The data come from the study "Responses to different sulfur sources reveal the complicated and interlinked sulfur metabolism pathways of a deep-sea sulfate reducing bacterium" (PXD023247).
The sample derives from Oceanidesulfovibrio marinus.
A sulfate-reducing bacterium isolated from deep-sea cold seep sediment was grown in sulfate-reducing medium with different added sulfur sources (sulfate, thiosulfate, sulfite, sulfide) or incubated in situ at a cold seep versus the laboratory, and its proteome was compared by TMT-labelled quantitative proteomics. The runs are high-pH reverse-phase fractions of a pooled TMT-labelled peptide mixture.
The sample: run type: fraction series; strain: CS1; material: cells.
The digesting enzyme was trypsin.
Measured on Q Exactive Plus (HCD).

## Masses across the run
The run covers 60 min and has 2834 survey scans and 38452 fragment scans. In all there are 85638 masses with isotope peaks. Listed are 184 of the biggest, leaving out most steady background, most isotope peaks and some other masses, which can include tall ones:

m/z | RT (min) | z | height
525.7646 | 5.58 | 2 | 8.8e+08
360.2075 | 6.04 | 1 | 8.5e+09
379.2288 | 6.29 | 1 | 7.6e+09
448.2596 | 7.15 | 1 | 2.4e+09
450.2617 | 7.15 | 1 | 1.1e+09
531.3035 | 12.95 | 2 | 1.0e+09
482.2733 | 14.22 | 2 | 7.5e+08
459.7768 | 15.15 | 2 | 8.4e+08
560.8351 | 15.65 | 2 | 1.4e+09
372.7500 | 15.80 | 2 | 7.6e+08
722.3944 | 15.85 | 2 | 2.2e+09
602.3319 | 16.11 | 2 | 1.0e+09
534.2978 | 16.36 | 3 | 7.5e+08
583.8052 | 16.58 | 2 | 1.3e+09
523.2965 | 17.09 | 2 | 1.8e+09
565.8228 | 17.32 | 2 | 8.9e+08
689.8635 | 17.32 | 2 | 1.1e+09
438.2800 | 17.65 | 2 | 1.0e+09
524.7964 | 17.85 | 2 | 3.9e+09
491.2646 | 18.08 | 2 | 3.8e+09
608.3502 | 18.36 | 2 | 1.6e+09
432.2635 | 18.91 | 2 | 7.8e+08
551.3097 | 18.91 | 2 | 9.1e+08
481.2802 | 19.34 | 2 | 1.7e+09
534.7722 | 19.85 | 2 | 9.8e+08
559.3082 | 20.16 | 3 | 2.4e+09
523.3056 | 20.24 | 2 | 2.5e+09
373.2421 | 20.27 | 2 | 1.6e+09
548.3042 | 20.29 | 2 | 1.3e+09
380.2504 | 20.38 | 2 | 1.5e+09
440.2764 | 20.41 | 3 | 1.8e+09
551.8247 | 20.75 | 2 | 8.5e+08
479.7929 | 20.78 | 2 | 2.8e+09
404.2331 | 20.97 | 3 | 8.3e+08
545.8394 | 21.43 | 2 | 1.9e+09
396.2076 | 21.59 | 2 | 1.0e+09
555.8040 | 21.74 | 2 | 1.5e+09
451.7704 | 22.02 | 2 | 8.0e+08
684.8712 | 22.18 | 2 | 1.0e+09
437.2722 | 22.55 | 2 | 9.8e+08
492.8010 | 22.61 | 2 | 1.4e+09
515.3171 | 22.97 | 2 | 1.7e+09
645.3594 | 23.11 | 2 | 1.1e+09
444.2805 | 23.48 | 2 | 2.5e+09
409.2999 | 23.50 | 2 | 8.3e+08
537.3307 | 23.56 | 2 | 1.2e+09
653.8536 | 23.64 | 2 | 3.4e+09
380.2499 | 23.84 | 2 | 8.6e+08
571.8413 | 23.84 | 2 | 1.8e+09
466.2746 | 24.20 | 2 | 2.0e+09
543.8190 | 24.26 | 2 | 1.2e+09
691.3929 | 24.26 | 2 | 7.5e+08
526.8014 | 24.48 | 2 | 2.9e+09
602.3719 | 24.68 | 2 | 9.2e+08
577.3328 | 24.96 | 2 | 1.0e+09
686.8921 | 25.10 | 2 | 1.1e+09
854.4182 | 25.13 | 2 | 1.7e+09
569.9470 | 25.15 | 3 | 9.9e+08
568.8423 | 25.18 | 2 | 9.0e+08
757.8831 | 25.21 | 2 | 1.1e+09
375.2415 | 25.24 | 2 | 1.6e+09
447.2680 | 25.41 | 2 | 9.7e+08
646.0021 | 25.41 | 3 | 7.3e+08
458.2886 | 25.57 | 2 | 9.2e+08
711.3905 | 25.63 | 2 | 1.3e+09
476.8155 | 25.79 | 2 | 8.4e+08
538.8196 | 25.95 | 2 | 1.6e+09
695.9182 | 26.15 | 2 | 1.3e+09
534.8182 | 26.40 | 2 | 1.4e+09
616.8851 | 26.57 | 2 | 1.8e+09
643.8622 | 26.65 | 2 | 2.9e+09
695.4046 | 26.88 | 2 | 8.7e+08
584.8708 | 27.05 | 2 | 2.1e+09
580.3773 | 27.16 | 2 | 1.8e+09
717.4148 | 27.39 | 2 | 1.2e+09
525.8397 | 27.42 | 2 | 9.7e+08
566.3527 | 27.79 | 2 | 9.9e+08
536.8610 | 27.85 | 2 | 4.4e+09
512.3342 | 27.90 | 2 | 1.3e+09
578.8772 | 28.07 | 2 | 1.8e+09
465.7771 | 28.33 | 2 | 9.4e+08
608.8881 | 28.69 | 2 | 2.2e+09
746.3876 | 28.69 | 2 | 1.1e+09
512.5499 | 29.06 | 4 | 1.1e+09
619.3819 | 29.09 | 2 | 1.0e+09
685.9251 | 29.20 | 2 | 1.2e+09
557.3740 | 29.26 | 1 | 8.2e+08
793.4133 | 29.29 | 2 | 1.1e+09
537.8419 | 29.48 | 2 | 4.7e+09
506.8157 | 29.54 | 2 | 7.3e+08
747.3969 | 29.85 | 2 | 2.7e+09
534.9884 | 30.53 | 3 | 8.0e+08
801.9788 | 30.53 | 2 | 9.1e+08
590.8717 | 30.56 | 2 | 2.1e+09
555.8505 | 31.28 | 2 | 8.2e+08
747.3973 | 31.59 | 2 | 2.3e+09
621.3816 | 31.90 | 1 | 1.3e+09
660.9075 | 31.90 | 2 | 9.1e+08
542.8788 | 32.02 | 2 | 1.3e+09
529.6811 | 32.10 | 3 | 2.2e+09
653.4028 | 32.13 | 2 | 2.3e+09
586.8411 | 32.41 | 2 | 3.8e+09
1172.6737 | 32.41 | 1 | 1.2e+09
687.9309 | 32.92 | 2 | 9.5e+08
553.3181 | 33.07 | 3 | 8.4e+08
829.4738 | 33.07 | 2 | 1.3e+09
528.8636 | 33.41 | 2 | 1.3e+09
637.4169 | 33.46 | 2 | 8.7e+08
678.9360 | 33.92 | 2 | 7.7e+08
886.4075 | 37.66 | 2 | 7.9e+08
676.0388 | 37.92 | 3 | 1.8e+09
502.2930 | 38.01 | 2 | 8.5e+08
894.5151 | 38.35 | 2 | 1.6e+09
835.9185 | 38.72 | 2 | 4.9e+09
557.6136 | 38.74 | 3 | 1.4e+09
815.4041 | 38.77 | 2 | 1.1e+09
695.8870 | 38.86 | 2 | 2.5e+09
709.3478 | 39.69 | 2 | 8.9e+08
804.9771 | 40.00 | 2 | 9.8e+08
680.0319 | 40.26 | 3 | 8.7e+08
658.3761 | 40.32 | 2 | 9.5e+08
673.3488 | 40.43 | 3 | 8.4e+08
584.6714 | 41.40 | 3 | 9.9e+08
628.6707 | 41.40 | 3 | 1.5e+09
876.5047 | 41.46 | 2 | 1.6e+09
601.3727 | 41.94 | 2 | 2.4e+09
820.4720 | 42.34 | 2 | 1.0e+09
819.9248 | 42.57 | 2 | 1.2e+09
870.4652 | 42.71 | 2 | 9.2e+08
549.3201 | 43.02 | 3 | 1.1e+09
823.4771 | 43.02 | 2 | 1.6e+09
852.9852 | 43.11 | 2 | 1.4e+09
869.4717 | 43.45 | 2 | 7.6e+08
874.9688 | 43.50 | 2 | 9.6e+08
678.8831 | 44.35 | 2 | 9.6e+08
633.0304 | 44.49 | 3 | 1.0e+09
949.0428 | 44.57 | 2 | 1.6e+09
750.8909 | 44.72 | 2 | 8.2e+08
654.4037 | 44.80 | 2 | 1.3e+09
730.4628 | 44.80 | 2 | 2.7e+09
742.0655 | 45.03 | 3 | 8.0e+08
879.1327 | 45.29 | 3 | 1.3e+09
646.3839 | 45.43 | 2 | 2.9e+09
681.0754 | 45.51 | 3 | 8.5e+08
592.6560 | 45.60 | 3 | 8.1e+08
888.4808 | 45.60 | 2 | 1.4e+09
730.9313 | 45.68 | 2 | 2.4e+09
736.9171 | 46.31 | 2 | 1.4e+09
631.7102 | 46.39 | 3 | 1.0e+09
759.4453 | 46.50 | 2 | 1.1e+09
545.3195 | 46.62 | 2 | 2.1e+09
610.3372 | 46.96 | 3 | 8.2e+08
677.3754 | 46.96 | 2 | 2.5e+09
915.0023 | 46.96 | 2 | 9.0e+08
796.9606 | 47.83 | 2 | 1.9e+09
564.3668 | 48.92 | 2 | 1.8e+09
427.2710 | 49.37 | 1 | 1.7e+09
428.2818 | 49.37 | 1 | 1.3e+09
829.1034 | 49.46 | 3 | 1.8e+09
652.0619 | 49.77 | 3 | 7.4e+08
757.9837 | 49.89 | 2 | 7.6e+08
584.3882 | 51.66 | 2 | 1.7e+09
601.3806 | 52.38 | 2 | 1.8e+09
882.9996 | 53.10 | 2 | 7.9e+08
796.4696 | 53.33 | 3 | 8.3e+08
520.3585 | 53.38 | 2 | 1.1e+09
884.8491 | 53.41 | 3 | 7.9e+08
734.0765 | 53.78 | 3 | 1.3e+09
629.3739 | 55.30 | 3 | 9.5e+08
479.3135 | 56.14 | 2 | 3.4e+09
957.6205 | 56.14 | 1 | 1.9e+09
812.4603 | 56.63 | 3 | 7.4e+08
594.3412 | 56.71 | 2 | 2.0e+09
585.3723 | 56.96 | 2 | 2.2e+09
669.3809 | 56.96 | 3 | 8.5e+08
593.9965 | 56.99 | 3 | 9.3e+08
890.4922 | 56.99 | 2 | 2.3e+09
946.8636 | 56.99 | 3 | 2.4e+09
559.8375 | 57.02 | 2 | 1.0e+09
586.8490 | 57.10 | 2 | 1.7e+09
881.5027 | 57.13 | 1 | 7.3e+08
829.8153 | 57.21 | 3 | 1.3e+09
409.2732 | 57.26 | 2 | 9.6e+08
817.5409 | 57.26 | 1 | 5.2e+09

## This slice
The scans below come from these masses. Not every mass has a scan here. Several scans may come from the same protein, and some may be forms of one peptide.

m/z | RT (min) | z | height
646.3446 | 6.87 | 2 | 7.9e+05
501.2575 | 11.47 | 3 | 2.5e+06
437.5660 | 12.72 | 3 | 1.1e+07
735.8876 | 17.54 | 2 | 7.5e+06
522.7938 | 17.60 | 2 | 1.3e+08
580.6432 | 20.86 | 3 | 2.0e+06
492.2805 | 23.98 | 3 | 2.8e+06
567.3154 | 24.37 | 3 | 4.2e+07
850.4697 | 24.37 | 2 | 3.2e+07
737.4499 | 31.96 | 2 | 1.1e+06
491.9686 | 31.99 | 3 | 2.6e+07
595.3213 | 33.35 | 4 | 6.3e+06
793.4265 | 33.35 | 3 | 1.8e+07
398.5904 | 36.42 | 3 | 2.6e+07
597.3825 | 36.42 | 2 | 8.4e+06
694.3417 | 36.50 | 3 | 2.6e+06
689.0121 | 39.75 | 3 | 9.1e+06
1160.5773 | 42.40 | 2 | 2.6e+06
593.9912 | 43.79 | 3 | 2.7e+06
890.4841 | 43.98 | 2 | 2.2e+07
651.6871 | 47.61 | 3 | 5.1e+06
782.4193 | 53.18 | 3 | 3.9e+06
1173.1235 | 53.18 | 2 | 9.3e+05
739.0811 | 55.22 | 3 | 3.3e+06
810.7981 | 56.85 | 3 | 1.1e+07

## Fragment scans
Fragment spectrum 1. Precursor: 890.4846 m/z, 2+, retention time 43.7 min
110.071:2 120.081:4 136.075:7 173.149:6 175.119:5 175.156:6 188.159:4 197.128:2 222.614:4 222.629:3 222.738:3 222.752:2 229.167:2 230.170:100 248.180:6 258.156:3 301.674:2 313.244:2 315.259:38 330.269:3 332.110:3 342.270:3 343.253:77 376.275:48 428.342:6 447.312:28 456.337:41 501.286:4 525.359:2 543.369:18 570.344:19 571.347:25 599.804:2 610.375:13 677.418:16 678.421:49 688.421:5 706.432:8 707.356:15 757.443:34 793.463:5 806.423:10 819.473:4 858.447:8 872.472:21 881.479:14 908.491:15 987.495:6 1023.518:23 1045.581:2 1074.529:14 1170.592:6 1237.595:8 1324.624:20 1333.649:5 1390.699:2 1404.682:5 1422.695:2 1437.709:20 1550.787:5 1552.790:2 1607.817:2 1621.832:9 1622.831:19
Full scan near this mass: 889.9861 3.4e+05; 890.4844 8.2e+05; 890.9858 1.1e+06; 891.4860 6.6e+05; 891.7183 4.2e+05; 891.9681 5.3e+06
Annotated peaks:
376.275  y1
447.312  y2
610.375  y3
757.443  y4
872.472  y5
987.495  y6
1074.529  y7
1237.595  y8
1324.624  y9
1437.709  y10
343.253  b1
456.337  b2
543.369  b3
706.432  b4
793.463  b5
908.491  b6
1023.518  b7
1170.592  b8
1333.649  b9
1404.682  b10
525.359  b3-18
688.421  b4-18
315.259  a1
428.342  a2
881.479  precursor-18^2
120.081  imm(F)
136.075  imm(Y)
230.170  intact tag
Proposed sequence: [TMT6plex]-IISYSDDFYAK[TMT6plex] [confident]
From: Uncharacterized protein (DQK91_06345, A0A6P1ZM60)

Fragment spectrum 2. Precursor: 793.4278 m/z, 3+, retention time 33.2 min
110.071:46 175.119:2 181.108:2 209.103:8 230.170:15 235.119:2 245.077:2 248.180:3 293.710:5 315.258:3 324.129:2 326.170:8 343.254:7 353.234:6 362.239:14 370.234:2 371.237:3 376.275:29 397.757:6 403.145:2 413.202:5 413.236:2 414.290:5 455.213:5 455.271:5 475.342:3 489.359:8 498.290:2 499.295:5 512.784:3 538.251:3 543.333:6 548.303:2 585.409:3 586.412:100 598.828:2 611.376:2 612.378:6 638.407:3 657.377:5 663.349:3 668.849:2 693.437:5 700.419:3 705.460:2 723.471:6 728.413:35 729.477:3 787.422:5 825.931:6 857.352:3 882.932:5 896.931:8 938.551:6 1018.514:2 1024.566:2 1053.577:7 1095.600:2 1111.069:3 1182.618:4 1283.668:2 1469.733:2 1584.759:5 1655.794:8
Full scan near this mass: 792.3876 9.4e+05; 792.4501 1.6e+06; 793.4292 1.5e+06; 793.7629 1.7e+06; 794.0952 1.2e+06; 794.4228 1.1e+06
Annotated peaks:
376.275  y1
489.359  y2
586.412  y3
293.710  y3^2
723.471  y4
362.239  y4^2
397.757  y5^2
455.271  y6^2
1024.566  y7
512.784  y7^2
1095.600  y8
548.303  y8^2
598.828  y9^2
663.349  y10^2
825.931  y13^2
1018.514  y18^2
343.254  b1
414.290  b2
543.333  b3
657.377  b5
728.413  b6
938.551  b8
1053.577  b9
1182.618  b10
1283.668  b11
1469.733  b13
1584.759  b14
1655.794  b15
896.931  b16^2
705.460  y4-18
315.258  a1
700.419  a6
787.422  precursor-18^3
181.108  int AH-28
209.103  int AH
235.119  int HP
245.077  int DE
324.129  int DAH
326.170  int PLD
403.145  int TADD
455.213  int PLDE
110.071  imm(H)
230.170  intact tag
Proposed sequence: [TMT6plex]-LAEGGAPLDETADDAHPLK[TMT6plex] [confident]
From: Riboflavin biosynthesis protein RibD (ribD, A0ABX6NDG7)

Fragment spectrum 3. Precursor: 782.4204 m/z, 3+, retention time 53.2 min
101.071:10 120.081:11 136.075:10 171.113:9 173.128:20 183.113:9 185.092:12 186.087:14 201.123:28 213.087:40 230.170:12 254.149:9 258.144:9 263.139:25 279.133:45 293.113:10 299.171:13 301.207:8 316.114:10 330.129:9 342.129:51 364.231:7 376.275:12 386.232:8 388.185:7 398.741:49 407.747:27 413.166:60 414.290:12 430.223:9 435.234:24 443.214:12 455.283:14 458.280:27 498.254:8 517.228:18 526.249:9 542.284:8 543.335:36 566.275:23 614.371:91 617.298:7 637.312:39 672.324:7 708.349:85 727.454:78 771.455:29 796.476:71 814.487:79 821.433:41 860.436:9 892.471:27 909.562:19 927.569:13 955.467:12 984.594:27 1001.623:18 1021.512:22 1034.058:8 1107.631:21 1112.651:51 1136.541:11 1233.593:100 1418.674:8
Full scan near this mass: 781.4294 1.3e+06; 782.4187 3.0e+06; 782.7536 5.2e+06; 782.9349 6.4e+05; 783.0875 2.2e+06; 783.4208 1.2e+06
Annotated peaks:
279.133  y2
435.234  y3
566.275  y4
637.312  y5
708.349  y6
821.433  y7
892.471  y8
1021.512  y9
1136.541  y10
1233.593  y11
617.298  y11^2
1418.674  y13
301.207  b1
414.290  b2
543.335  b3
614.371  b4
727.454  b5
814.487  b6
927.569  b7
984.594  b8
1112.651  b9
1034.058  b18^2
672.324  y12-18^2
796.476  b6-18
909.562  b7-18
171.113  int LG
173.128  int IS-28
183.113  int IS-18
185.092  int PD-28
186.087  int GQ
201.123  int IS
213.087  int PD
258.144  int SLG
299.171  int LGQ
316.114  int DEA
342.129  int PDE
413.166  int PDEA
430.223  int AAMR
526.249  int PDEAI
101.071  imm(Q)
136.075  imm(Y)
230.170  intact tag
Proposed sequence: [TMT6plex]-ALEAISLGQPDEAIAAMRPY [confident]
From: Tetratricopeptide repeat protein (E8L03_02395, A0ABX6NB79)

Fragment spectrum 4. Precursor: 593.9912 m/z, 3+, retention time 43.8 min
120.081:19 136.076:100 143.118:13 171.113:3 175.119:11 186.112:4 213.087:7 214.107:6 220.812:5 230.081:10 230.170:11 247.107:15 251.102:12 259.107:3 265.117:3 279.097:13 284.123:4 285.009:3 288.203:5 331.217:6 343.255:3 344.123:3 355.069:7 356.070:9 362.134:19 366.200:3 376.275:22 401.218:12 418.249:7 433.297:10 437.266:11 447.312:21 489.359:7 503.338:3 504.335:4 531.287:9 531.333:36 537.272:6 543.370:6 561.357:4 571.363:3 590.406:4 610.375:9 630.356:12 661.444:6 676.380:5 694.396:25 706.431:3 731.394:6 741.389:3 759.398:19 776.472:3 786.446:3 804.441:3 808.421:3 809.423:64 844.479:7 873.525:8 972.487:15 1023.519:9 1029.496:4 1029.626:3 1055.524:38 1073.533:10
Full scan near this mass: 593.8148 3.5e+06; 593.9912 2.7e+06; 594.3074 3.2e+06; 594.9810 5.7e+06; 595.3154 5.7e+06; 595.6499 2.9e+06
The same neutral mass as scan 1, in a different charge state and at about the same time. Recurring here: that scan's b1, b3, b4, b7, y1, y2 and y3.
Annotated peaks:
376.275  y1
447.312  y2
610.375  y3
343.255  b1
543.370  b3
706.431  b4
1023.519  b7
120.081  imm(F)
136.076  imm(Y)
230.170  intact tag
Proposed sequence: [TMT6plex]-IISYSDDFYAK[TMT6plex] [confident]
From: Uncharacterized protein (DQK91_06345, A0A6P1ZM60)

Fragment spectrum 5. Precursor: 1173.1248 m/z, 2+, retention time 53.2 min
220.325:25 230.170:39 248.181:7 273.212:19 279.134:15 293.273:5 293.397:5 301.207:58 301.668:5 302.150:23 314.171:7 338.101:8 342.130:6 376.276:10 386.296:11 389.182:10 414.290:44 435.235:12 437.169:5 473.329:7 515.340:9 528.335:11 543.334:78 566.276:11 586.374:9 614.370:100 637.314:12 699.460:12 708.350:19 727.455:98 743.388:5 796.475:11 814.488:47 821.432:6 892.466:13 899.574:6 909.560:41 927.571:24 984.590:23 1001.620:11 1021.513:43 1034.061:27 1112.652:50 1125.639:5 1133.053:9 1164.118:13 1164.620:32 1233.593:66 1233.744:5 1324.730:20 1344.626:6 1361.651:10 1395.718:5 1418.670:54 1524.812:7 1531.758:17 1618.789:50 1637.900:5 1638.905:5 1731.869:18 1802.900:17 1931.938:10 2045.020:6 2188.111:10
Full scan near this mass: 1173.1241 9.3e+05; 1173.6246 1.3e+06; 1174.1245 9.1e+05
Same neutral mass as scan 3, in a different charge state and at about the same time. The peaks in common include that scan's y4, y5, y6, y7, y8, y9, y11 and y13.
Annotated peaks:
279.134  y2
435.235  y3
566.276  y4
637.314  y5
708.350  y6
821.432  y7
892.466  y8
1021.513  y9
1233.593  y11
1361.651  y12
1418.670  y13
1531.758  y14
1618.789  y15
1731.869  y16
1802.900  y17
1931.938  y18
2045.020  y19
301.207  b1
414.290  b2
543.334  b3
614.370  b4
727.455  b5
814.488  b6
927.571  b7
984.590  b8
1112.652  b9
1324.730  b11
1524.812  b13
1637.900  b14
1034.061  b18^2
1344.626  y12-17
796.475  b6-18
909.560  b7-18
273.212  a1
386.296  a2
515.340  a3
586.374  a4
699.460  a5
899.574  a7
1164.118  precursor-18^2
314.171  int LEA
342.130  int PDE
230.170  intact tag
1164.620  precursor-18^2 iso1
1638.905  b14 iso1
Proposed sequence: [TMT6plex]-ALEAISLGQPDEAIAAMRPY [confident]
From: Tetratricopeptide repeat protein (E8L03_02395, A0ABX6NB79)

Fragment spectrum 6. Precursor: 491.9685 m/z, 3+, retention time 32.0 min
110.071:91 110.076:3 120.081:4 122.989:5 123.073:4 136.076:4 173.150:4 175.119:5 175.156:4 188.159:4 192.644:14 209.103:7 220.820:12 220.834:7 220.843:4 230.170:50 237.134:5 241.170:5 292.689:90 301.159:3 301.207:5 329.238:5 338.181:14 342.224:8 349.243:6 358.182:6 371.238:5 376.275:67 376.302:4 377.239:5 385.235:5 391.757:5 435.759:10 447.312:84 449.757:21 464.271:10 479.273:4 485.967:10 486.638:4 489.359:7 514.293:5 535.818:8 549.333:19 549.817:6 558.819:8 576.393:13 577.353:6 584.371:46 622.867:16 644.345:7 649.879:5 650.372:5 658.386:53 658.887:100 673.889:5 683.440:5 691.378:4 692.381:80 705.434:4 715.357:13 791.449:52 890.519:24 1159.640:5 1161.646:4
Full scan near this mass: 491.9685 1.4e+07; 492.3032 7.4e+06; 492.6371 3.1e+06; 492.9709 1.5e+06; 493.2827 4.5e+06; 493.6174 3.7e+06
Annotated peaks:
376.275  y1
447.312  y2
584.371  y3
292.689  y3^2
683.440  y4
342.224  y4^2
391.757  y5^2
301.207  b1
464.271  b2
577.353  b3
692.381  b4
791.449  b5
890.519  b6
514.293  b7^2
485.967  precursor-18^3
209.103  int HA
237.134  int VH
110.071  imm(H)
136.076  imm(Y)
230.170  intact tag
Proposed sequence: [TMT6plex]-AYLDVVHAK[TMT6plex] [confident]
From: Uncharacterized protein (DQK91_06345, A0A6P1ZM60)

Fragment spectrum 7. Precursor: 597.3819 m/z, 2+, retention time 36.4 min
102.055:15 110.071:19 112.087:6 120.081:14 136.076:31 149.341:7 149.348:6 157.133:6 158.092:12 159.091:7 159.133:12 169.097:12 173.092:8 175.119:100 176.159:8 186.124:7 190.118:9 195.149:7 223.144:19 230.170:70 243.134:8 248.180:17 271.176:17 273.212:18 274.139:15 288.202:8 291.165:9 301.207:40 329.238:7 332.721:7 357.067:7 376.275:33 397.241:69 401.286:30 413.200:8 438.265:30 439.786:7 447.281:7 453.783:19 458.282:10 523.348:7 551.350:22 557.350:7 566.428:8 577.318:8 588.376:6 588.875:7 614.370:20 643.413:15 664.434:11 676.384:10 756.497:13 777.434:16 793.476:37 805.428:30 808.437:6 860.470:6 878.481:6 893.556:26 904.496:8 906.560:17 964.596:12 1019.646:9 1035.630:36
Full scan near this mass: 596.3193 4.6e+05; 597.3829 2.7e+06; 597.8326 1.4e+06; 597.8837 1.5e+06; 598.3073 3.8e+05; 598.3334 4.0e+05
Annotated peaks:
175.119  y1
288.202  y2
401.286  y3
643.413  y5
756.497  y6
893.556  y7
447.281  y7^2
301.207  b1
438.265  b2
551.350  b3
664.434  b4
332.721  b4^2
793.476  b5
397.241  b5^2
906.560  b6
453.783  b6^2
1019.646  b7
158.092  y1-17
271.176  y2-17
273.212  a1
588.376  precursor-18^2
243.134  int LE
102.055  imm(E)
110.071  imm(H)
112.087  imm(R-17)
230.170  intact tag
588.875  precursor-18^2 iso1
Proposed sequence: [TMT6plex]-AHILEILR [confident]
From: M18 family aminopeptidase (E8L03_10840, A0ABX6NFK7)

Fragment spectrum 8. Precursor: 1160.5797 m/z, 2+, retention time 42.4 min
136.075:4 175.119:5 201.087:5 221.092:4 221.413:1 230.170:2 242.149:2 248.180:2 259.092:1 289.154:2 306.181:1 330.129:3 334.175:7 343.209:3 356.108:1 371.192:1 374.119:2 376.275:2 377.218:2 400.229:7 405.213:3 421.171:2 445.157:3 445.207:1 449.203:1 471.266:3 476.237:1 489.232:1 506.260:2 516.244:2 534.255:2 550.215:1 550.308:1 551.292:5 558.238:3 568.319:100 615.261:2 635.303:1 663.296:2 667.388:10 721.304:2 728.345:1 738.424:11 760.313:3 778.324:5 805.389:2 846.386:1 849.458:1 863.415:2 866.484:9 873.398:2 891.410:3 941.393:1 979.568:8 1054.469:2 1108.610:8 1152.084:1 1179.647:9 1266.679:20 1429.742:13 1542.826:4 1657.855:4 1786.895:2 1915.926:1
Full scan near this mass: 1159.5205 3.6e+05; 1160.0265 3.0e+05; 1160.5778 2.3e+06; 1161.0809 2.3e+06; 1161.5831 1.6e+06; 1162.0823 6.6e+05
Annotated peaks:
175.119  y1
343.209  y3
400.229  y4
471.266  y5
568.319  y6
667.388  y7
738.424  y8
866.484  y9
979.568  y10
1108.610  y11
1179.647  y12
1266.679  y13
1429.742  y14
1542.826  y15
1657.855  y16
1786.895  y17
1915.926  y18
221.092  b2
334.175  b3
405.213  b4
534.255  b5
663.296  b6
778.324  b7
891.410  b8
1054.469  b9
551.292  y6-17
849.458  y9-17
516.244  b5-18
760.313  b7-18
873.398  b8-18
306.181  a3
377.218  a4
506.260  a5
635.303  a6
863.415  a8
201.087  int AE
242.149  int LQ
259.092  int EE
330.129  int AEE
356.108  int EED-18
371.192  int ELQ
374.119  int EED
445.157  int AEED
136.075  imm(Y)
Proposed sequence: YGIAEEDLYSAELQAVPAGPAR [confident]
From: M18 family aminopeptidase (E8L03_10840, A0ABX6NFK7)

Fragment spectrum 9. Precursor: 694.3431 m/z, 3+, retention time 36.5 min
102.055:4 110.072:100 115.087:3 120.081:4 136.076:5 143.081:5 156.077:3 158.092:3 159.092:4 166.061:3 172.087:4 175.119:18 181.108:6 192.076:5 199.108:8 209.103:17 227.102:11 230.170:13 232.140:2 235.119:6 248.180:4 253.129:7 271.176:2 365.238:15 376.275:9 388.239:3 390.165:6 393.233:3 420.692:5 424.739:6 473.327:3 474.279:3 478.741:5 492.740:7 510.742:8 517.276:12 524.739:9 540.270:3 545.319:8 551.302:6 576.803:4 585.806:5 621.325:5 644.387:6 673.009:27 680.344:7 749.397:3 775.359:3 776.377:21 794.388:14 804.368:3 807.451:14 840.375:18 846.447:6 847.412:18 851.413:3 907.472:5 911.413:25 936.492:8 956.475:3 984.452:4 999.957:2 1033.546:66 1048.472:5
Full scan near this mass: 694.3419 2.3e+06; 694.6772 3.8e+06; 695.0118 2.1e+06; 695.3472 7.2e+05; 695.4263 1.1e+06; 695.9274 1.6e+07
Annotated peaks:
175.119  y1
474.279  y3
545.319  y4
644.387  y5
807.451  y6
936.492  y7
1033.546  y8
517.276  y8^2
585.806  y9^2
621.325  y10^2
393.233  b1
540.270  b2
840.375  b5
911.413  b6
1048.472  b7
524.739  b7^2
804.368  b12^2
158.092  y1-17
271.176  y2-17
576.803  y9-18^2
776.377  b5-64
847.412  b6-64
365.238  a1
673.009  precursor-64^3
181.108  int AH-28
199.108  int PE-28
209.103  int AH
227.102  int PE
235.119  int HP
390.165  int PEY
102.055  imm(E)
110.072  imm(H)
136.076  imm(Y)
159.092  imm(W)
230.170  intact tag
Proposed sequence: [TMT6plex]-YM[Oxidation]ANDAHPEYVAWLR [confident]
From: M18 family aminopeptidase (E8L03_10840, A0ABX6NFK7)

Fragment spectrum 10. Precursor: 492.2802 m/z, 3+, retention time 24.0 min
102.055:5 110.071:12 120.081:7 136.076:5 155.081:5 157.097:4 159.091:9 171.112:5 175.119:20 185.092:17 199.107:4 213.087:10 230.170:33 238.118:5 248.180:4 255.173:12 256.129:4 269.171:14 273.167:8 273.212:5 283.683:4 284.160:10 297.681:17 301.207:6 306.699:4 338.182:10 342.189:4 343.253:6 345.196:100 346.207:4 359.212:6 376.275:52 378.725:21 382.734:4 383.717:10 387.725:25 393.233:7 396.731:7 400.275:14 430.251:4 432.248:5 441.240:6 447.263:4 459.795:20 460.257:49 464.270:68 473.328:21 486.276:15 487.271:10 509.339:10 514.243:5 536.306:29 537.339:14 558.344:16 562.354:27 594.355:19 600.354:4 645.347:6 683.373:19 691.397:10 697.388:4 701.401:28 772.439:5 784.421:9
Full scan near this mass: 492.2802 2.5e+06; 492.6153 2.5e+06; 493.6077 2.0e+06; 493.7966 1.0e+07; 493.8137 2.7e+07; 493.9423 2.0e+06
Annotated peaks:
376.275  y1
536.306  y2
683.373  y3
342.189  y3^2
784.421  y4
441.240  y5^2
343.253  b1
400.275  b2
537.339  b3
269.171  b3^2
594.355  b4
297.681  b4^2
346.207  b5^2
396.731  b6^2
387.725  b6-18^2
509.339  a3
486.276  precursor-18^3
238.118  int GPT-18
256.129  int GPT
110.071  imm(H)
120.081  imm(F)
230.170  intact tag
Proposed sequence: [TMT6plex]-IGHGPTFC[Carbamidomethyl]K[TMT6plex] [confident]
From: M18 family aminopeptidase (E8L03_10840, A0ABX6NFK7)

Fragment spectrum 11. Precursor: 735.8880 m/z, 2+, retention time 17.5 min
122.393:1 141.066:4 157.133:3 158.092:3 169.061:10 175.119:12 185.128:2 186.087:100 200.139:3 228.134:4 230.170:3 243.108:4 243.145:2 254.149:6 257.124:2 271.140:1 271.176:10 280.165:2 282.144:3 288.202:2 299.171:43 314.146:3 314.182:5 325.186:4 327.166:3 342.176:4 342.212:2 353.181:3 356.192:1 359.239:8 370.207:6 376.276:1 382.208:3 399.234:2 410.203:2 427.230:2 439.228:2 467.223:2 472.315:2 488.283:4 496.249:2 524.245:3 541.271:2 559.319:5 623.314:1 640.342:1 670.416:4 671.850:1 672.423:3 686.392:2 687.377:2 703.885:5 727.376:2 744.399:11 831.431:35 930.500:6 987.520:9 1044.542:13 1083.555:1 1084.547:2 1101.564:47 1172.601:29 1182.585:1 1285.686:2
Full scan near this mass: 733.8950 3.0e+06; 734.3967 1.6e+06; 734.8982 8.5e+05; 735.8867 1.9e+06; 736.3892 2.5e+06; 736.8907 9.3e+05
Annotated peaks:
175.119  y1
288.202  y2
359.239  y3
488.283  y4
559.319  y5
687.377  y6
744.399  y7
831.431  y8
930.500  y9
987.520  y10
1044.542  y11
1101.564  y12
1172.601  y13
1285.686  y14
186.087  b2
299.171  b3
370.207  b4
427.230  b5
541.271  b7
640.342  b8
727.376  b9
342.212  y3-17
1083.555  y12-18
1084.547  y12-17
169.061  b2-17
282.144  b3-17
353.181  b4-17
410.203  b5-17
467.223  b6-17
524.245  b7-17
623.314  b8-17
158.092  a2
271.176  a3
399.234  a5
157.133  int IA-28
185.128  int IA
200.139  int NI-28
228.134  int NI
243.108  int AGGG
257.124  int GQA
271.140  int GGGV
356.192  int NIAG
Proposed sequence: ANIAGGGVSGQAEALR [confident]
From: Small ribosomal subunit protein uS9 (rpsI, A0A6P1ZQ56)

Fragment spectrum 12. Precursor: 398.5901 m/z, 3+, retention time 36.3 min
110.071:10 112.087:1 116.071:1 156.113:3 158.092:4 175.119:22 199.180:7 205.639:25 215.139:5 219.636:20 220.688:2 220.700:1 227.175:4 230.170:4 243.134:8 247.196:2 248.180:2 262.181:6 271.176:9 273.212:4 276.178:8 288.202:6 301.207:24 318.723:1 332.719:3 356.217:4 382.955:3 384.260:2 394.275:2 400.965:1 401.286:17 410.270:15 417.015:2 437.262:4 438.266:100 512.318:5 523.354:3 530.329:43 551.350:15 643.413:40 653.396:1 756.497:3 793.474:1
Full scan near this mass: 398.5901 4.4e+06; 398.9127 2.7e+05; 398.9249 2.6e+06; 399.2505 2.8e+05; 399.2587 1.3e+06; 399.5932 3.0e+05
The same neutral mass as scan 7, in a different charge state and at about the same time. Shared peaks include that scan's b3, b4^2, b5, y1, y2, y3, y5 and y6.
Annotated peaks:
175.119  y1
288.202  y2
401.286  y3
530.329  y4
643.413  y5
756.497  y6
301.207  b1
438.266  b2
219.636  b2^2
551.350  b3
276.178  b3^2
332.719  b4^2
793.474  b5
158.092  y1-17
271.176  y2-17
384.260  y3-17
512.318  y4-18
273.212  a1
410.270  a2
523.354  a3
199.180  int IL-28
215.139  int LE-28
227.175  int IL
243.134  int LE
356.217  int ILE
110.071  imm(H)
112.087  imm(R-17)
230.170  intact tag
Proposed sequence: [TMT6plex]-AHILEILR [confident]
From: M18 family aminopeptidase (E8L03_10840, A0ABX6NFK7)

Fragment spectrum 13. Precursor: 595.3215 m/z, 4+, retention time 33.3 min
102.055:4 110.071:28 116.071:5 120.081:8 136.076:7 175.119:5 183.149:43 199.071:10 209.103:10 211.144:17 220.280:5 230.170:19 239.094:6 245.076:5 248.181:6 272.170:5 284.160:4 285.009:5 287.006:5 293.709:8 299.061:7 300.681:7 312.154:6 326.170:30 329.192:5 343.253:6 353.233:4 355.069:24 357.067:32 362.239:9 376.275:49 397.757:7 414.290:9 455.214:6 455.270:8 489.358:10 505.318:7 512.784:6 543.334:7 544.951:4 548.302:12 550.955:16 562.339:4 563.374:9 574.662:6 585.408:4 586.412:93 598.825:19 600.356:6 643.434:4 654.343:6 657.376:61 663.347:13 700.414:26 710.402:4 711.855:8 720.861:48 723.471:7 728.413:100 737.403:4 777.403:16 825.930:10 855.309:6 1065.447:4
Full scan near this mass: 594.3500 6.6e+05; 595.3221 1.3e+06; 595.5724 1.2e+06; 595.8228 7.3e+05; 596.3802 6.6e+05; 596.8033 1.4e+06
Same neutral mass as scan 2, in a different charge state and at about the same time. Shared peaks include scan 2's y4^2, y5^2, y6^2, y7^2, y8^2, y9^2, y10^2 and y13^2.
Annotated peaks:
376.275  y1
489.358  y2
586.412  y3
293.709  y3^2
723.471  y4
362.239  y4^2
397.757  y5^2
455.270  y6^2
512.784  y7^2
548.302  y8^2
598.825  y9^2
663.347  y10^2
720.861  y11^2
777.403  y12^2
825.930  y13^2
550.955  y13^3
343.253  b1
414.290  b2
543.334  b3
600.356  b4
657.376  b5
728.413  b6
654.343  y10-18^2
711.855  y11-18^2
710.402  b6-18
700.414  a6
183.149  int PL-28
209.103  int AH
211.144  int PL
245.076  int DE
326.170  int PLD
455.214  int PLDE
102.055  imm(E)
110.071  imm(H)
230.170  intact tag
Proposed sequence: [TMT6plex]-LAEGGAPLDETADDAHPLK[TMT6plex] [confident]
From: Riboflavin biosynthesis protein RibD (ribD, A0ABX6NDG7)

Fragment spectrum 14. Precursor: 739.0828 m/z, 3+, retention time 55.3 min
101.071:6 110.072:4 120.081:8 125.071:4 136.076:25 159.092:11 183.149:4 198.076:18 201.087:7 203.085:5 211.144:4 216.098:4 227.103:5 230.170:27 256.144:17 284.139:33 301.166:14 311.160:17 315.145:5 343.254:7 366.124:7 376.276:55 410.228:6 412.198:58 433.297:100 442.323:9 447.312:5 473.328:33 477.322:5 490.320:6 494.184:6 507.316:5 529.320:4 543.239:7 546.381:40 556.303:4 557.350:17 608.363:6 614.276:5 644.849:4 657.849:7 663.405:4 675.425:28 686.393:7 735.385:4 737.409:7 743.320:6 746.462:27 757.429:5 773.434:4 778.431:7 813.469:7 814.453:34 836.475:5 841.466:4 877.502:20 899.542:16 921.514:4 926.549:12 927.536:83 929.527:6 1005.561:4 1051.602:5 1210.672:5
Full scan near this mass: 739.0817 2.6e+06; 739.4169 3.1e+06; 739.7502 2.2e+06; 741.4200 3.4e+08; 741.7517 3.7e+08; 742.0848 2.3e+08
Annotated peaks:
376.276  y1
433.297  y2
546.381  y3
675.425  y4
746.462  y5
877.502  y6
1005.561  y7
644.849  y9^2
343.254  b1
442.323  b2
557.350  b3
686.393  b4
757.429  b5
814.453  b6
927.536  b7
1210.672  b9
899.542  a7
183.149  int IP-28
201.087  int EA
203.085  int MA
211.144  int IP
256.144  int PW-28
284.139  int PW
315.145  int WQ
412.198  int PWQ
543.239  int PWQM
614.276  int PWQMA
743.320  int PWQMAE
101.071  imm(Q)
159.092  imm(W)
230.170  intact tag
Proposed sequence: [TMT6plex]-IVN[Deamidated]EAGIPWQMAELGK[TMT6plex] [confident]
From: M18 family aminopeptidase (E8L03_10840, A0ABX6NFK7)

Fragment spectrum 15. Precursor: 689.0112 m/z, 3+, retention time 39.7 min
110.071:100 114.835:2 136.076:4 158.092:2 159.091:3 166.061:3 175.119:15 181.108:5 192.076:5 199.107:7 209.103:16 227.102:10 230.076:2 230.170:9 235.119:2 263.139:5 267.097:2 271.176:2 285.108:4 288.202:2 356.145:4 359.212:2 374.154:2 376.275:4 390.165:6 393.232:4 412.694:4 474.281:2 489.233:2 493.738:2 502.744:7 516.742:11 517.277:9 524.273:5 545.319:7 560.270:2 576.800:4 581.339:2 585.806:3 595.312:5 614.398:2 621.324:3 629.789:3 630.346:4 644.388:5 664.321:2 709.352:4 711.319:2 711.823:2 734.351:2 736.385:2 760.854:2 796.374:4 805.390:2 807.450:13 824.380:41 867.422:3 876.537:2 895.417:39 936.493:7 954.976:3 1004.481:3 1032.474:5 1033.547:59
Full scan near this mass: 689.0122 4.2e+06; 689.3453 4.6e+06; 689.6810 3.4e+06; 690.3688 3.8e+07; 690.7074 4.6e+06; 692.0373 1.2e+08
Compared with scan 9, the neutral mass is about 16.00 Da lighter. Recurring here: that scan's y4, y5, y6, y7, y8, y8^2, y9^2 and y10^2. Shifted by that mass, divided by the ion's charge: that scan's b2 to 524.273, b5 to 824.380, b6 to 895.417, b7 to 1032.474, b7^2 to 516.742.
Annotated peaks:
175.119  y1
288.202  y2
474.281  y3
545.319  y4
644.388  y5
807.450  y6
936.493  y7
1033.547  y8
517.277  y8^2
585.806  y9^2
621.324  y10^2
393.232  b1
524.273  b2
595.312  b3
709.352  b4
824.380  b5
895.417  b6
1032.474  b7
516.742  b7^2
629.789  b9^2
711.319  b10^2
760.854  b11^2
796.374  b12^2
158.092  y1-17
271.176  y2-17
576.800  y9-18^2
867.422  a6
1004.481  a7
181.108  int AH-28
199.107  int PE-28
209.103  int AH
227.102  int PE
230.076  int ND
235.119  int HP
263.139  int YV
390.165  int PEY
489.233  int PEYV
560.270  int PEYVA
110.071  imm(H)
136.076  imm(Y)
159.091  imm(W)
230.170  intact tag
711.823  b10^2 iso1
Proposed sequence: [TMT6plex]-YMANDAHPEYVAWLR [confident]
From: M18 family aminopeptidase (E8L03_10840, A0ABX6NFK7)

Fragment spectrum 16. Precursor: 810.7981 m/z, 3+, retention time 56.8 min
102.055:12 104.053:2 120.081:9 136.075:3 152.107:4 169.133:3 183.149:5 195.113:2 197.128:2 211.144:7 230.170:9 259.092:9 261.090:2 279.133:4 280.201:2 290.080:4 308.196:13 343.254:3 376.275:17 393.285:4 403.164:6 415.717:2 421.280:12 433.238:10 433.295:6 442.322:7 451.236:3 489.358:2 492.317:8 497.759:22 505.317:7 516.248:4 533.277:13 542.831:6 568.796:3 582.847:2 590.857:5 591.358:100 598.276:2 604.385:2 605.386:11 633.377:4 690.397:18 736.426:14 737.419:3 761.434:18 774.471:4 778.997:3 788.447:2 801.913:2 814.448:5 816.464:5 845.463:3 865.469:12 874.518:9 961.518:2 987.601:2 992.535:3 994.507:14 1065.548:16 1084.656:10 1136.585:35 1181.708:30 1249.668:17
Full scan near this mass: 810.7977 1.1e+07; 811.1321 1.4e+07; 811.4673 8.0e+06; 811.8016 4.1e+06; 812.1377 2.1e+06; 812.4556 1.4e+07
Annotated peaks:
376.275  y1
505.317  y2
633.377  y3
690.397  y4
761.434  y5
874.518  y6
987.601  y7
1084.656  y8
542.831  y8^2
1181.708  y9
591.358  y9^2
343.254  b1
442.322  b2
605.386  b3
736.426  b4
865.469  b5
994.507  b6
1065.548  b7
1136.585  b8
1249.668  b9
582.847  y9-17^2
183.149  int LP-28
195.113  int PP
211.144  int LP
259.092  int EE
261.090  int ME
308.196  int LPP
421.280  int LPPI
492.317  int PPIIA
102.055  imm(E)
104.053  imm(M)
136.075  imm(Y)
230.170  intact tag
Proposed sequence: [TMT6plex]-LVYMEEAALPPIIAGQEK[TMT6plex] [confident]
From: Imidazoleglycerol-phosphate dehydratase (hisB, A0A6P1ZGS3)

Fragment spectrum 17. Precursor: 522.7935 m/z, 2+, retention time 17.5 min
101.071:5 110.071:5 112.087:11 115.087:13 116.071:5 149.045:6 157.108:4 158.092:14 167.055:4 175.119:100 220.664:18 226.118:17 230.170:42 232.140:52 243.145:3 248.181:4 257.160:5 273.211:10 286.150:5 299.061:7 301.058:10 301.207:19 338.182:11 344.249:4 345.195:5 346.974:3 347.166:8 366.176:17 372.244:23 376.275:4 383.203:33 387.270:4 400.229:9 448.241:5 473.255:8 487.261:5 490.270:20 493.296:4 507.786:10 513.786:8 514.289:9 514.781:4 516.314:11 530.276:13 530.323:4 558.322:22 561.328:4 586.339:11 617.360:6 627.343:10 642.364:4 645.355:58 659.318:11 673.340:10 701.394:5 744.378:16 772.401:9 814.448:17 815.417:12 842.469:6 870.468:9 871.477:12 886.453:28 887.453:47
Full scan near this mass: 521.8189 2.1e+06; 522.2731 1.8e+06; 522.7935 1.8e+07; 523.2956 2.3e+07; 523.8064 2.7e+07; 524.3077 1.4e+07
Annotated peaks:
175.119  y1
400.229  y3
487.261  y4
673.340  y5
744.378  y6
301.207  b1
372.244  b2
558.322  b3
645.355  b4
870.468  b6
157.108  y1-18
158.092  y1-17
286.150  y2-17
383.203  y3-17
627.343  b4-18
273.211  a1
344.249  a2
530.323  a3
617.360  a4
842.469  a6
513.786  precursor-18^2
226.118  int PQ
101.071  imm(Q)
112.087  imm(R-17)
230.170  intact tag
514.289  precursor-18^2 iso1
Proposed sequence: [TMT6plex]-AAWSPQR [confident]
From: Imidazoleglycerol-phosphate dehydratase (hisB, A0A6P1ZGS3)
Likely interfering peptide: [TMT6plex]-NADELVR (2+), giving y3 387.270, y4 516.314, b3 530.276, b4 659.318, b5 772.401, b6 871.477

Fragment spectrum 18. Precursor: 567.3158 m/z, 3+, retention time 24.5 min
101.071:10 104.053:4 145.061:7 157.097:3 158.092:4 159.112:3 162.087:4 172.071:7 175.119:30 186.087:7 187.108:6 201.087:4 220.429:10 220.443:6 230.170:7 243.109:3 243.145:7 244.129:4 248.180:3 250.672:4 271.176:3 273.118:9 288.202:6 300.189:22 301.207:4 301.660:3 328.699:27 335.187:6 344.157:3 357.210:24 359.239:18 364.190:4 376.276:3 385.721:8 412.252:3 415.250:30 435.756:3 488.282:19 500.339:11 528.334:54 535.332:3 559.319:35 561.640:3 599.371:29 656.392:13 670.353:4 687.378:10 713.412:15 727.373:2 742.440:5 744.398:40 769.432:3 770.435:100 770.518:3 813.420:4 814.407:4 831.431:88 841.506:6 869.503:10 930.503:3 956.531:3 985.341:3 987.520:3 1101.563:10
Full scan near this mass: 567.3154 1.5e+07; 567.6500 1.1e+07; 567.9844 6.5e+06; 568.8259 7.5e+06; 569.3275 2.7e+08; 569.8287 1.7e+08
Against scan 11, this peptide measures about 229.16 Da heavier. Shared peaks include that scan's y4, y5, y6, y7, y8, y9, y10 and y12. Moved by the same mass: that scan's b2 to 415.250, b3 to 528.334, b4 to 599.371, b5 to 656.392, b7 to 770.435.
Annotated peaks:
175.119  y1
288.202  y2
359.239  y3
488.282  y4
559.319  y5
687.378  y6
744.398  y7
831.431  y8
930.503  y9
987.520  y10
1101.563  y12
301.207  b1
415.250  b2
528.334  b3
599.371  b4
656.392  b5
713.412  b6
770.435  b7
869.503  b8
956.531  b9
158.092  y1-17
271.176  y2-17
670.353  y6-17
335.187  y6-18^2
727.373  y7-17
364.190  y7-17^2
813.420  y8-18
814.407  y8-17
500.339  a3
742.440  a7
841.506  a8
561.640  precursor-17^3
145.061  int SG
157.097  int GV
159.112  int VS-28
172.071  int GGG
186.087  int GQ
187.108  int VS
201.087  int AE
243.109  int AGGG
244.129  int GVS
273.118  int SGQ
344.157  int SGQA
101.071  imm(Q)
230.170  intact tag
Proposed sequence: [TMT6plex]-ANIAGGGVSGQAEALR [confident]
From: Small ribosomal subunit protein uS9 (rpsI, A0A6P1ZQ56)

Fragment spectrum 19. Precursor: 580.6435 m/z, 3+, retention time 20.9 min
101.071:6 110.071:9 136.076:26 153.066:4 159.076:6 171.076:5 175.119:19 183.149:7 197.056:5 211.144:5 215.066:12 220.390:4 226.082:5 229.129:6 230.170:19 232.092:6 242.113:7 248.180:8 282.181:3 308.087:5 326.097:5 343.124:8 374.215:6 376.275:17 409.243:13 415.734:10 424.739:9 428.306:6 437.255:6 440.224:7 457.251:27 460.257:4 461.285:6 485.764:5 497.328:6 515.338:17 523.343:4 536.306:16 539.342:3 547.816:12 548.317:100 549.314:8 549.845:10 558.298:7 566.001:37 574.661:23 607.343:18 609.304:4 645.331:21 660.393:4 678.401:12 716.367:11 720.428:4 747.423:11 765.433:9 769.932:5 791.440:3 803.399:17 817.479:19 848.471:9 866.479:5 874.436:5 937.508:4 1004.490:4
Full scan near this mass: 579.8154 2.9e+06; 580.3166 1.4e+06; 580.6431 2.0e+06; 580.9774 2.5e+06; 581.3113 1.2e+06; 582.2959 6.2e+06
Annotated peaks:
175.119  y1
457.251  y4
229.129  y4^2
558.298  y5
645.331  y6
716.367  y7
803.399  y8
874.436  y9
428.306  b2
515.338  b3
678.401  b4
765.433  b5
866.479  b6
440.224  y4-17
497.328  b3-18
660.393  b4-18
747.423  b5-18
848.471  b6-18
101.071  imm(Q)
136.076  imm(Y)
230.170  intact tag
Proposed sequence: [TMT6plex]-VVSYSTASASTPGQR [confident]
From: Aminotransferase (E8L03_07495, A0ABX6NGE0)

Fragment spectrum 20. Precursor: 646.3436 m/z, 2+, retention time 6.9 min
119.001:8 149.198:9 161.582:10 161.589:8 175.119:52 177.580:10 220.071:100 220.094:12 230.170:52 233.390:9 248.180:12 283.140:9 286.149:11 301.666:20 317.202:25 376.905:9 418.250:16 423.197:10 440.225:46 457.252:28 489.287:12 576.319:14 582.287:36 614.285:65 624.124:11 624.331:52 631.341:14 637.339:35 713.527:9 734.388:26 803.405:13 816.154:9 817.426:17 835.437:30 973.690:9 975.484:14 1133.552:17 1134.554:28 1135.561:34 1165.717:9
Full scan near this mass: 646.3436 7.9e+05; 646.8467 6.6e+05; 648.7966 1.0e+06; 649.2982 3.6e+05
Against scan 19, this peptide measures about 448.24 Da lighter. Recurring here: that scan's y1, y4 and y8. Shifted by that mass: that scan's b5 to 317.202 (b1 here), b6 to 418.250 (b2 here).
Annotated peaks:
175.119  y1
457.252  y4
803.405  y8
975.484  y10
317.202  b1
418.250  b2
489.287  b3
576.319  b4
734.388  b6
835.437  b7
286.149  y2-17
440.225  y4-17
817.426  b7-18
637.339  precursor-18^2
283.140  int PGQ
230.170  intact tag
Proposed sequence: [TMT6plex]-STASASTPGQR [confident]
From: Aminotransferase (E8L03_07495, A0ABX6NGE0)

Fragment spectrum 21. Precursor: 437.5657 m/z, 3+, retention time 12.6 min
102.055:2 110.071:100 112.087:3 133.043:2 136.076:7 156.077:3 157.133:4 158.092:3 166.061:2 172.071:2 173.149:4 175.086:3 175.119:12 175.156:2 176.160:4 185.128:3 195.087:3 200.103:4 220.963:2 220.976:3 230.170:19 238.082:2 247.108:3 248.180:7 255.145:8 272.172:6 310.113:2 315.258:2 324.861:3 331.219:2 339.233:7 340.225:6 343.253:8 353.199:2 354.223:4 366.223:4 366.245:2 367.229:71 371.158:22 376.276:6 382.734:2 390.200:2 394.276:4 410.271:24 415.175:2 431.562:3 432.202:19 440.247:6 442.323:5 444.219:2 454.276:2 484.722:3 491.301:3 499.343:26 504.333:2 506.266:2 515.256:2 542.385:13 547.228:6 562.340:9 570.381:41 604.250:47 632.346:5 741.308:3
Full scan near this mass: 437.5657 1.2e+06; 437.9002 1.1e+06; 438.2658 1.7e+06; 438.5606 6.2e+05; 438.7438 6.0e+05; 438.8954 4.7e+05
Annotated peaks:
175.119  y1
272.172  y2
432.202  y3
547.228  y4
604.250  y5
741.308  y6
371.158  y6^2
484.722  y9^2
343.253  b1
442.323  b2
499.343  b3
570.381  b4
354.223  b5^2
382.734  b6^2
440.247  b7^2
158.092  y1-17
255.145  y2-17
415.175  y3-17
315.258  a1
542.385  a4
431.562  precursor-18^3
195.087  int HG
310.113  int HGD
110.071  imm(H)
112.087  imm(R-17)
133.043  imm(C(cam))
230.170  intact tag
Proposed sequence: [TMT6plex]-LVGAHGDC[Carbamidomethyl]PR [confident]
From: M18 family aminopeptidase (E8L03_10840, A0ABX6NFK7)

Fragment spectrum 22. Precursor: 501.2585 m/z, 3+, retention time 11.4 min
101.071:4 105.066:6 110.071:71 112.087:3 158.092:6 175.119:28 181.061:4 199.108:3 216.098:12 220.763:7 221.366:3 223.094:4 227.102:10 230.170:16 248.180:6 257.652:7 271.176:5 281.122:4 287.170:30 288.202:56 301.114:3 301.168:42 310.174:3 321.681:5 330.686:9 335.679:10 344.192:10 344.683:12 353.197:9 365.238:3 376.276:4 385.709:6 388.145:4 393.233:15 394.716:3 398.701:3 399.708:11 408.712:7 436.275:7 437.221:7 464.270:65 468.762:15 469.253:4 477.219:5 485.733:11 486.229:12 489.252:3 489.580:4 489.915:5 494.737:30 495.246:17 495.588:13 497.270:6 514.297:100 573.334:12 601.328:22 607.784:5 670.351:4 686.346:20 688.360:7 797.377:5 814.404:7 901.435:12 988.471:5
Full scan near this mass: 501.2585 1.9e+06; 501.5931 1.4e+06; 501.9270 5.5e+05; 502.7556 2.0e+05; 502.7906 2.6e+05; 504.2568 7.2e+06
Annotated peaks:
175.119  y1
288.202  y2
514.297  y4
257.652  y4^2
686.346  y6
814.404  y7
901.435  y8
393.233  b1
464.270  b2
601.328  b3
301.168  b3^2
688.360  b4
344.683  b4^2
408.712  b5^2
437.221  b6^2
988.471  b7
494.737  b7^2
607.784  b9^2
158.092  y1-17
271.176  y2-17
497.270  y4-17
797.377  y7-17
398.701  y7-18^2
670.351  b4-18
335.679  b4-18^2
399.708  b5-18^2
485.733  b7-18^2
486.229  b7-17^2
365.238  a1
436.275  a2
573.334  a3
199.108  int PE-28
216.098  int SQ
227.102  int PE
301.114  int QGD
388.145  int SQGD
101.071  imm(Q)
110.071  imm(H)
112.087  imm(R-17)
230.170  intact tag
Proposed sequence: [TMT6plex]-YAHSQGDPELR [confident]
From: Aminotransferase (E8L03_07495, A0ABX6NGE0)

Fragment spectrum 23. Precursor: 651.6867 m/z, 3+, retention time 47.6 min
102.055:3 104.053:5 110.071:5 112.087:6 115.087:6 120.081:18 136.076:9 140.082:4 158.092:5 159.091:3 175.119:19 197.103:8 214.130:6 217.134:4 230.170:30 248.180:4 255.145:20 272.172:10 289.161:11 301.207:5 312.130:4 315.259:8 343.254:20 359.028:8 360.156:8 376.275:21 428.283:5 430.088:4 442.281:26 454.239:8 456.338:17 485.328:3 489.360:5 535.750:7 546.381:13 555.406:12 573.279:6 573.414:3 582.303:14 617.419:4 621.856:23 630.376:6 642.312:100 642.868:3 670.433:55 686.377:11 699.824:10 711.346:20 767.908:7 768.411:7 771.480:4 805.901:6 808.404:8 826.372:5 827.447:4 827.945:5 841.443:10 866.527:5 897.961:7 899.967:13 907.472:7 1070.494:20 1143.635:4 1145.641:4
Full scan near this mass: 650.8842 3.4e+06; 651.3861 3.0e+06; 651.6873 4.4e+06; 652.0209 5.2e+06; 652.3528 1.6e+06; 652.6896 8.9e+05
Annotated peaks:
175.119  y1
272.172  y2
582.303  y4
711.346  y5
826.372  y6
1070.494  y8
535.750  y8^2
642.312  y10^2
699.824  y11^2
805.901  y13^2
343.254  b1
456.338  b2
555.406  b3
670.433  b4
442.281  b6^2
621.856  b9^2
686.377  b10^2
767.908  b11^2
841.443  b12^2
158.092  y1-17
255.145  y2-17
866.527  b6-17
315.259  a1
214.130  int GR
360.156  int PFD
102.055  imm(E)
112.087  imm(R-17)
120.081  imm(F)
136.076  imm(Y)
230.170  intact tag
768.411  b11^2 iso1
Proposed sequence: [TMT6plex]-ILVN[Deamidated]GRPFDEYFPR [confident]
From: Small ribosomal subunit protein uS9 (rpsI, A0A6P1ZQ56)

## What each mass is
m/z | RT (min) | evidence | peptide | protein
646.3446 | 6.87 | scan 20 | [TMT6plex]-STASASTPGQR | Aminotransferase (A0ABX6NGE0)
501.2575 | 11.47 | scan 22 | [TMT6plex]-YAHSQGDPELR | Aminotransferase (A0ABX6NGE0)
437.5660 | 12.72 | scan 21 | [TMT6plex]-LVGAHGDC[Carbamidomethyl]PR | M18 family aminopeptidase (A0ABX6NFK7)
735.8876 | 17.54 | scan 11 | ANIAGGGVSGQAEALR | rpsI
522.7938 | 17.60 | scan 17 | [TMT6plex]-AAWSPQR | hisB
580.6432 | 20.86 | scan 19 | [TMT6plex]-VVSYSTASASTPGQR | Aminotransferase (A0ABX6NGE0)
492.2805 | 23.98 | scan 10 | [TMT6plex]-IGHGPTFC[Carbamidomethyl]K[TMT6plex] | M18 family aminopeptidase (A0ABX6NFK7)
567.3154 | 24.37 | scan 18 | [TMT6plex]-ANIAGGGVSGQAEALR | rpsI
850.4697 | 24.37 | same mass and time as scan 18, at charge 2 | [TMT6plex]-ANIAGGGVSGQAEALR | rpsI
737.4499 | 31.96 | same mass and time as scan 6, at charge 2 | [TMT6plex]-AYLDVVHAK[TMT6plex] | Uncharacterized protein (A0A6P1ZM60)
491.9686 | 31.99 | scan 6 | [TMT6plex]-AYLDVVHAK[TMT6plex] | Uncharacterized protein (A0A6P1ZM60)
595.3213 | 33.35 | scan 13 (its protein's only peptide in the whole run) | [TMT6plex]-LAEGGAPLDETADDAHPLK[TMT6plex] | ribD (rests on one peptide)
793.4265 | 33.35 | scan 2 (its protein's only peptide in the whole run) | [TMT6plex]-LAEGGAPLDETADDAHPLK[TMT6plex] | ribD (rests on one peptide)
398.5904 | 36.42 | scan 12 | [TMT6plex]-AHILEILR | M18 family aminopeptidase (A0ABX6NFK7)
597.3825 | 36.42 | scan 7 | [TMT6plex]-AHILEILR | M18 family aminopeptidase (A0ABX6NFK7)
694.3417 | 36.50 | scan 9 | [TMT6plex]-YM[Oxidation]ANDAHPEYVAWLR | M18 family aminopeptidase (A0ABX6NFK7)
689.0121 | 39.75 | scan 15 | [TMT6plex]-YMANDAHPEYVAWLR | M18 family aminopeptidase (A0ABX6NFK7)
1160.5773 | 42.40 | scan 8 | YGIAEEDLYSAELQAVPAGPAR | M18 family aminopeptidase (A0ABX6NFK7)
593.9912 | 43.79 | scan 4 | [TMT6plex]-IISYSDDFYAK[TMT6plex] | Uncharacterized protein (A0A6P1ZM60)
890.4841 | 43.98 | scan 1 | [TMT6plex]-IISYSDDFYAK[TMT6plex] | Uncharacterized protein (A0A6P1ZM60)
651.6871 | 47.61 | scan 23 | [TMT6plex]-ILVN[Deamidated]GRPFDEYFPR | rpsI
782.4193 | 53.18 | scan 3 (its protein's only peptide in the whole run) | [TMT6plex]-ALEAISLGQPDEAIAAMRPY | Tetratricopeptide repeat protein (A0ABX6NB79) (rests on one peptide)
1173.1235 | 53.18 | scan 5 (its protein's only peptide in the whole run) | [TMT6plex]-ALEAISLGQPDEAIAAMRPY | Tetratricopeptide repeat protein (A0ABX6NB79) (rests on one peptide)
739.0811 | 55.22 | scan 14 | [TMT6plex]-IVN[Deamidated]EAGIPWQMAELGK[TMT6plex] | M18 family aminopeptidase (A0ABX6NFK7)
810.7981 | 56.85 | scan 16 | [TMT6plex]-LVYMEEAALPPIIAGQEK[TMT6plex] | hisB

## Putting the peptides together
- Scans 1, 4 and 6: 2 peptides of Uncharacterized protein (DQK91_06345, A0A6P1ZM60). These scans cover residues 37-45 and 418-428 of its 581 residues.
- Scans 7, 8, 9, 10, 12, 14, 15 and 21: 6 peptides of M18 family aminopeptidase (E8L03_10840, A0ABX6NFK7). These scans cover residues 93-102, 229-236, 239-260, 372-380, 388-402 and 404-419 of its 474 residues.
- Scans 11, 18 and 23: 2 peptides of Small ribosomal subunit protein uS9 (rpsI, A0A6P1ZQ56). These scans cover residues 28-41 and 65-80 of its 130 residues.
- Scans 16 and 17: 2 peptides of Imidazoleglycerol-phosphate dehydratase (hisB, A0A6P1ZGS3). These scans cover residues 120-137 and 182-188 of its 199 residues.
- Scans 19, 20 and 22: 3 peptides of Aminotransferase (E8L03_07495, A0ABX6NGE0). These scans cover residues 42-52 and 238-252 of its 369 residues.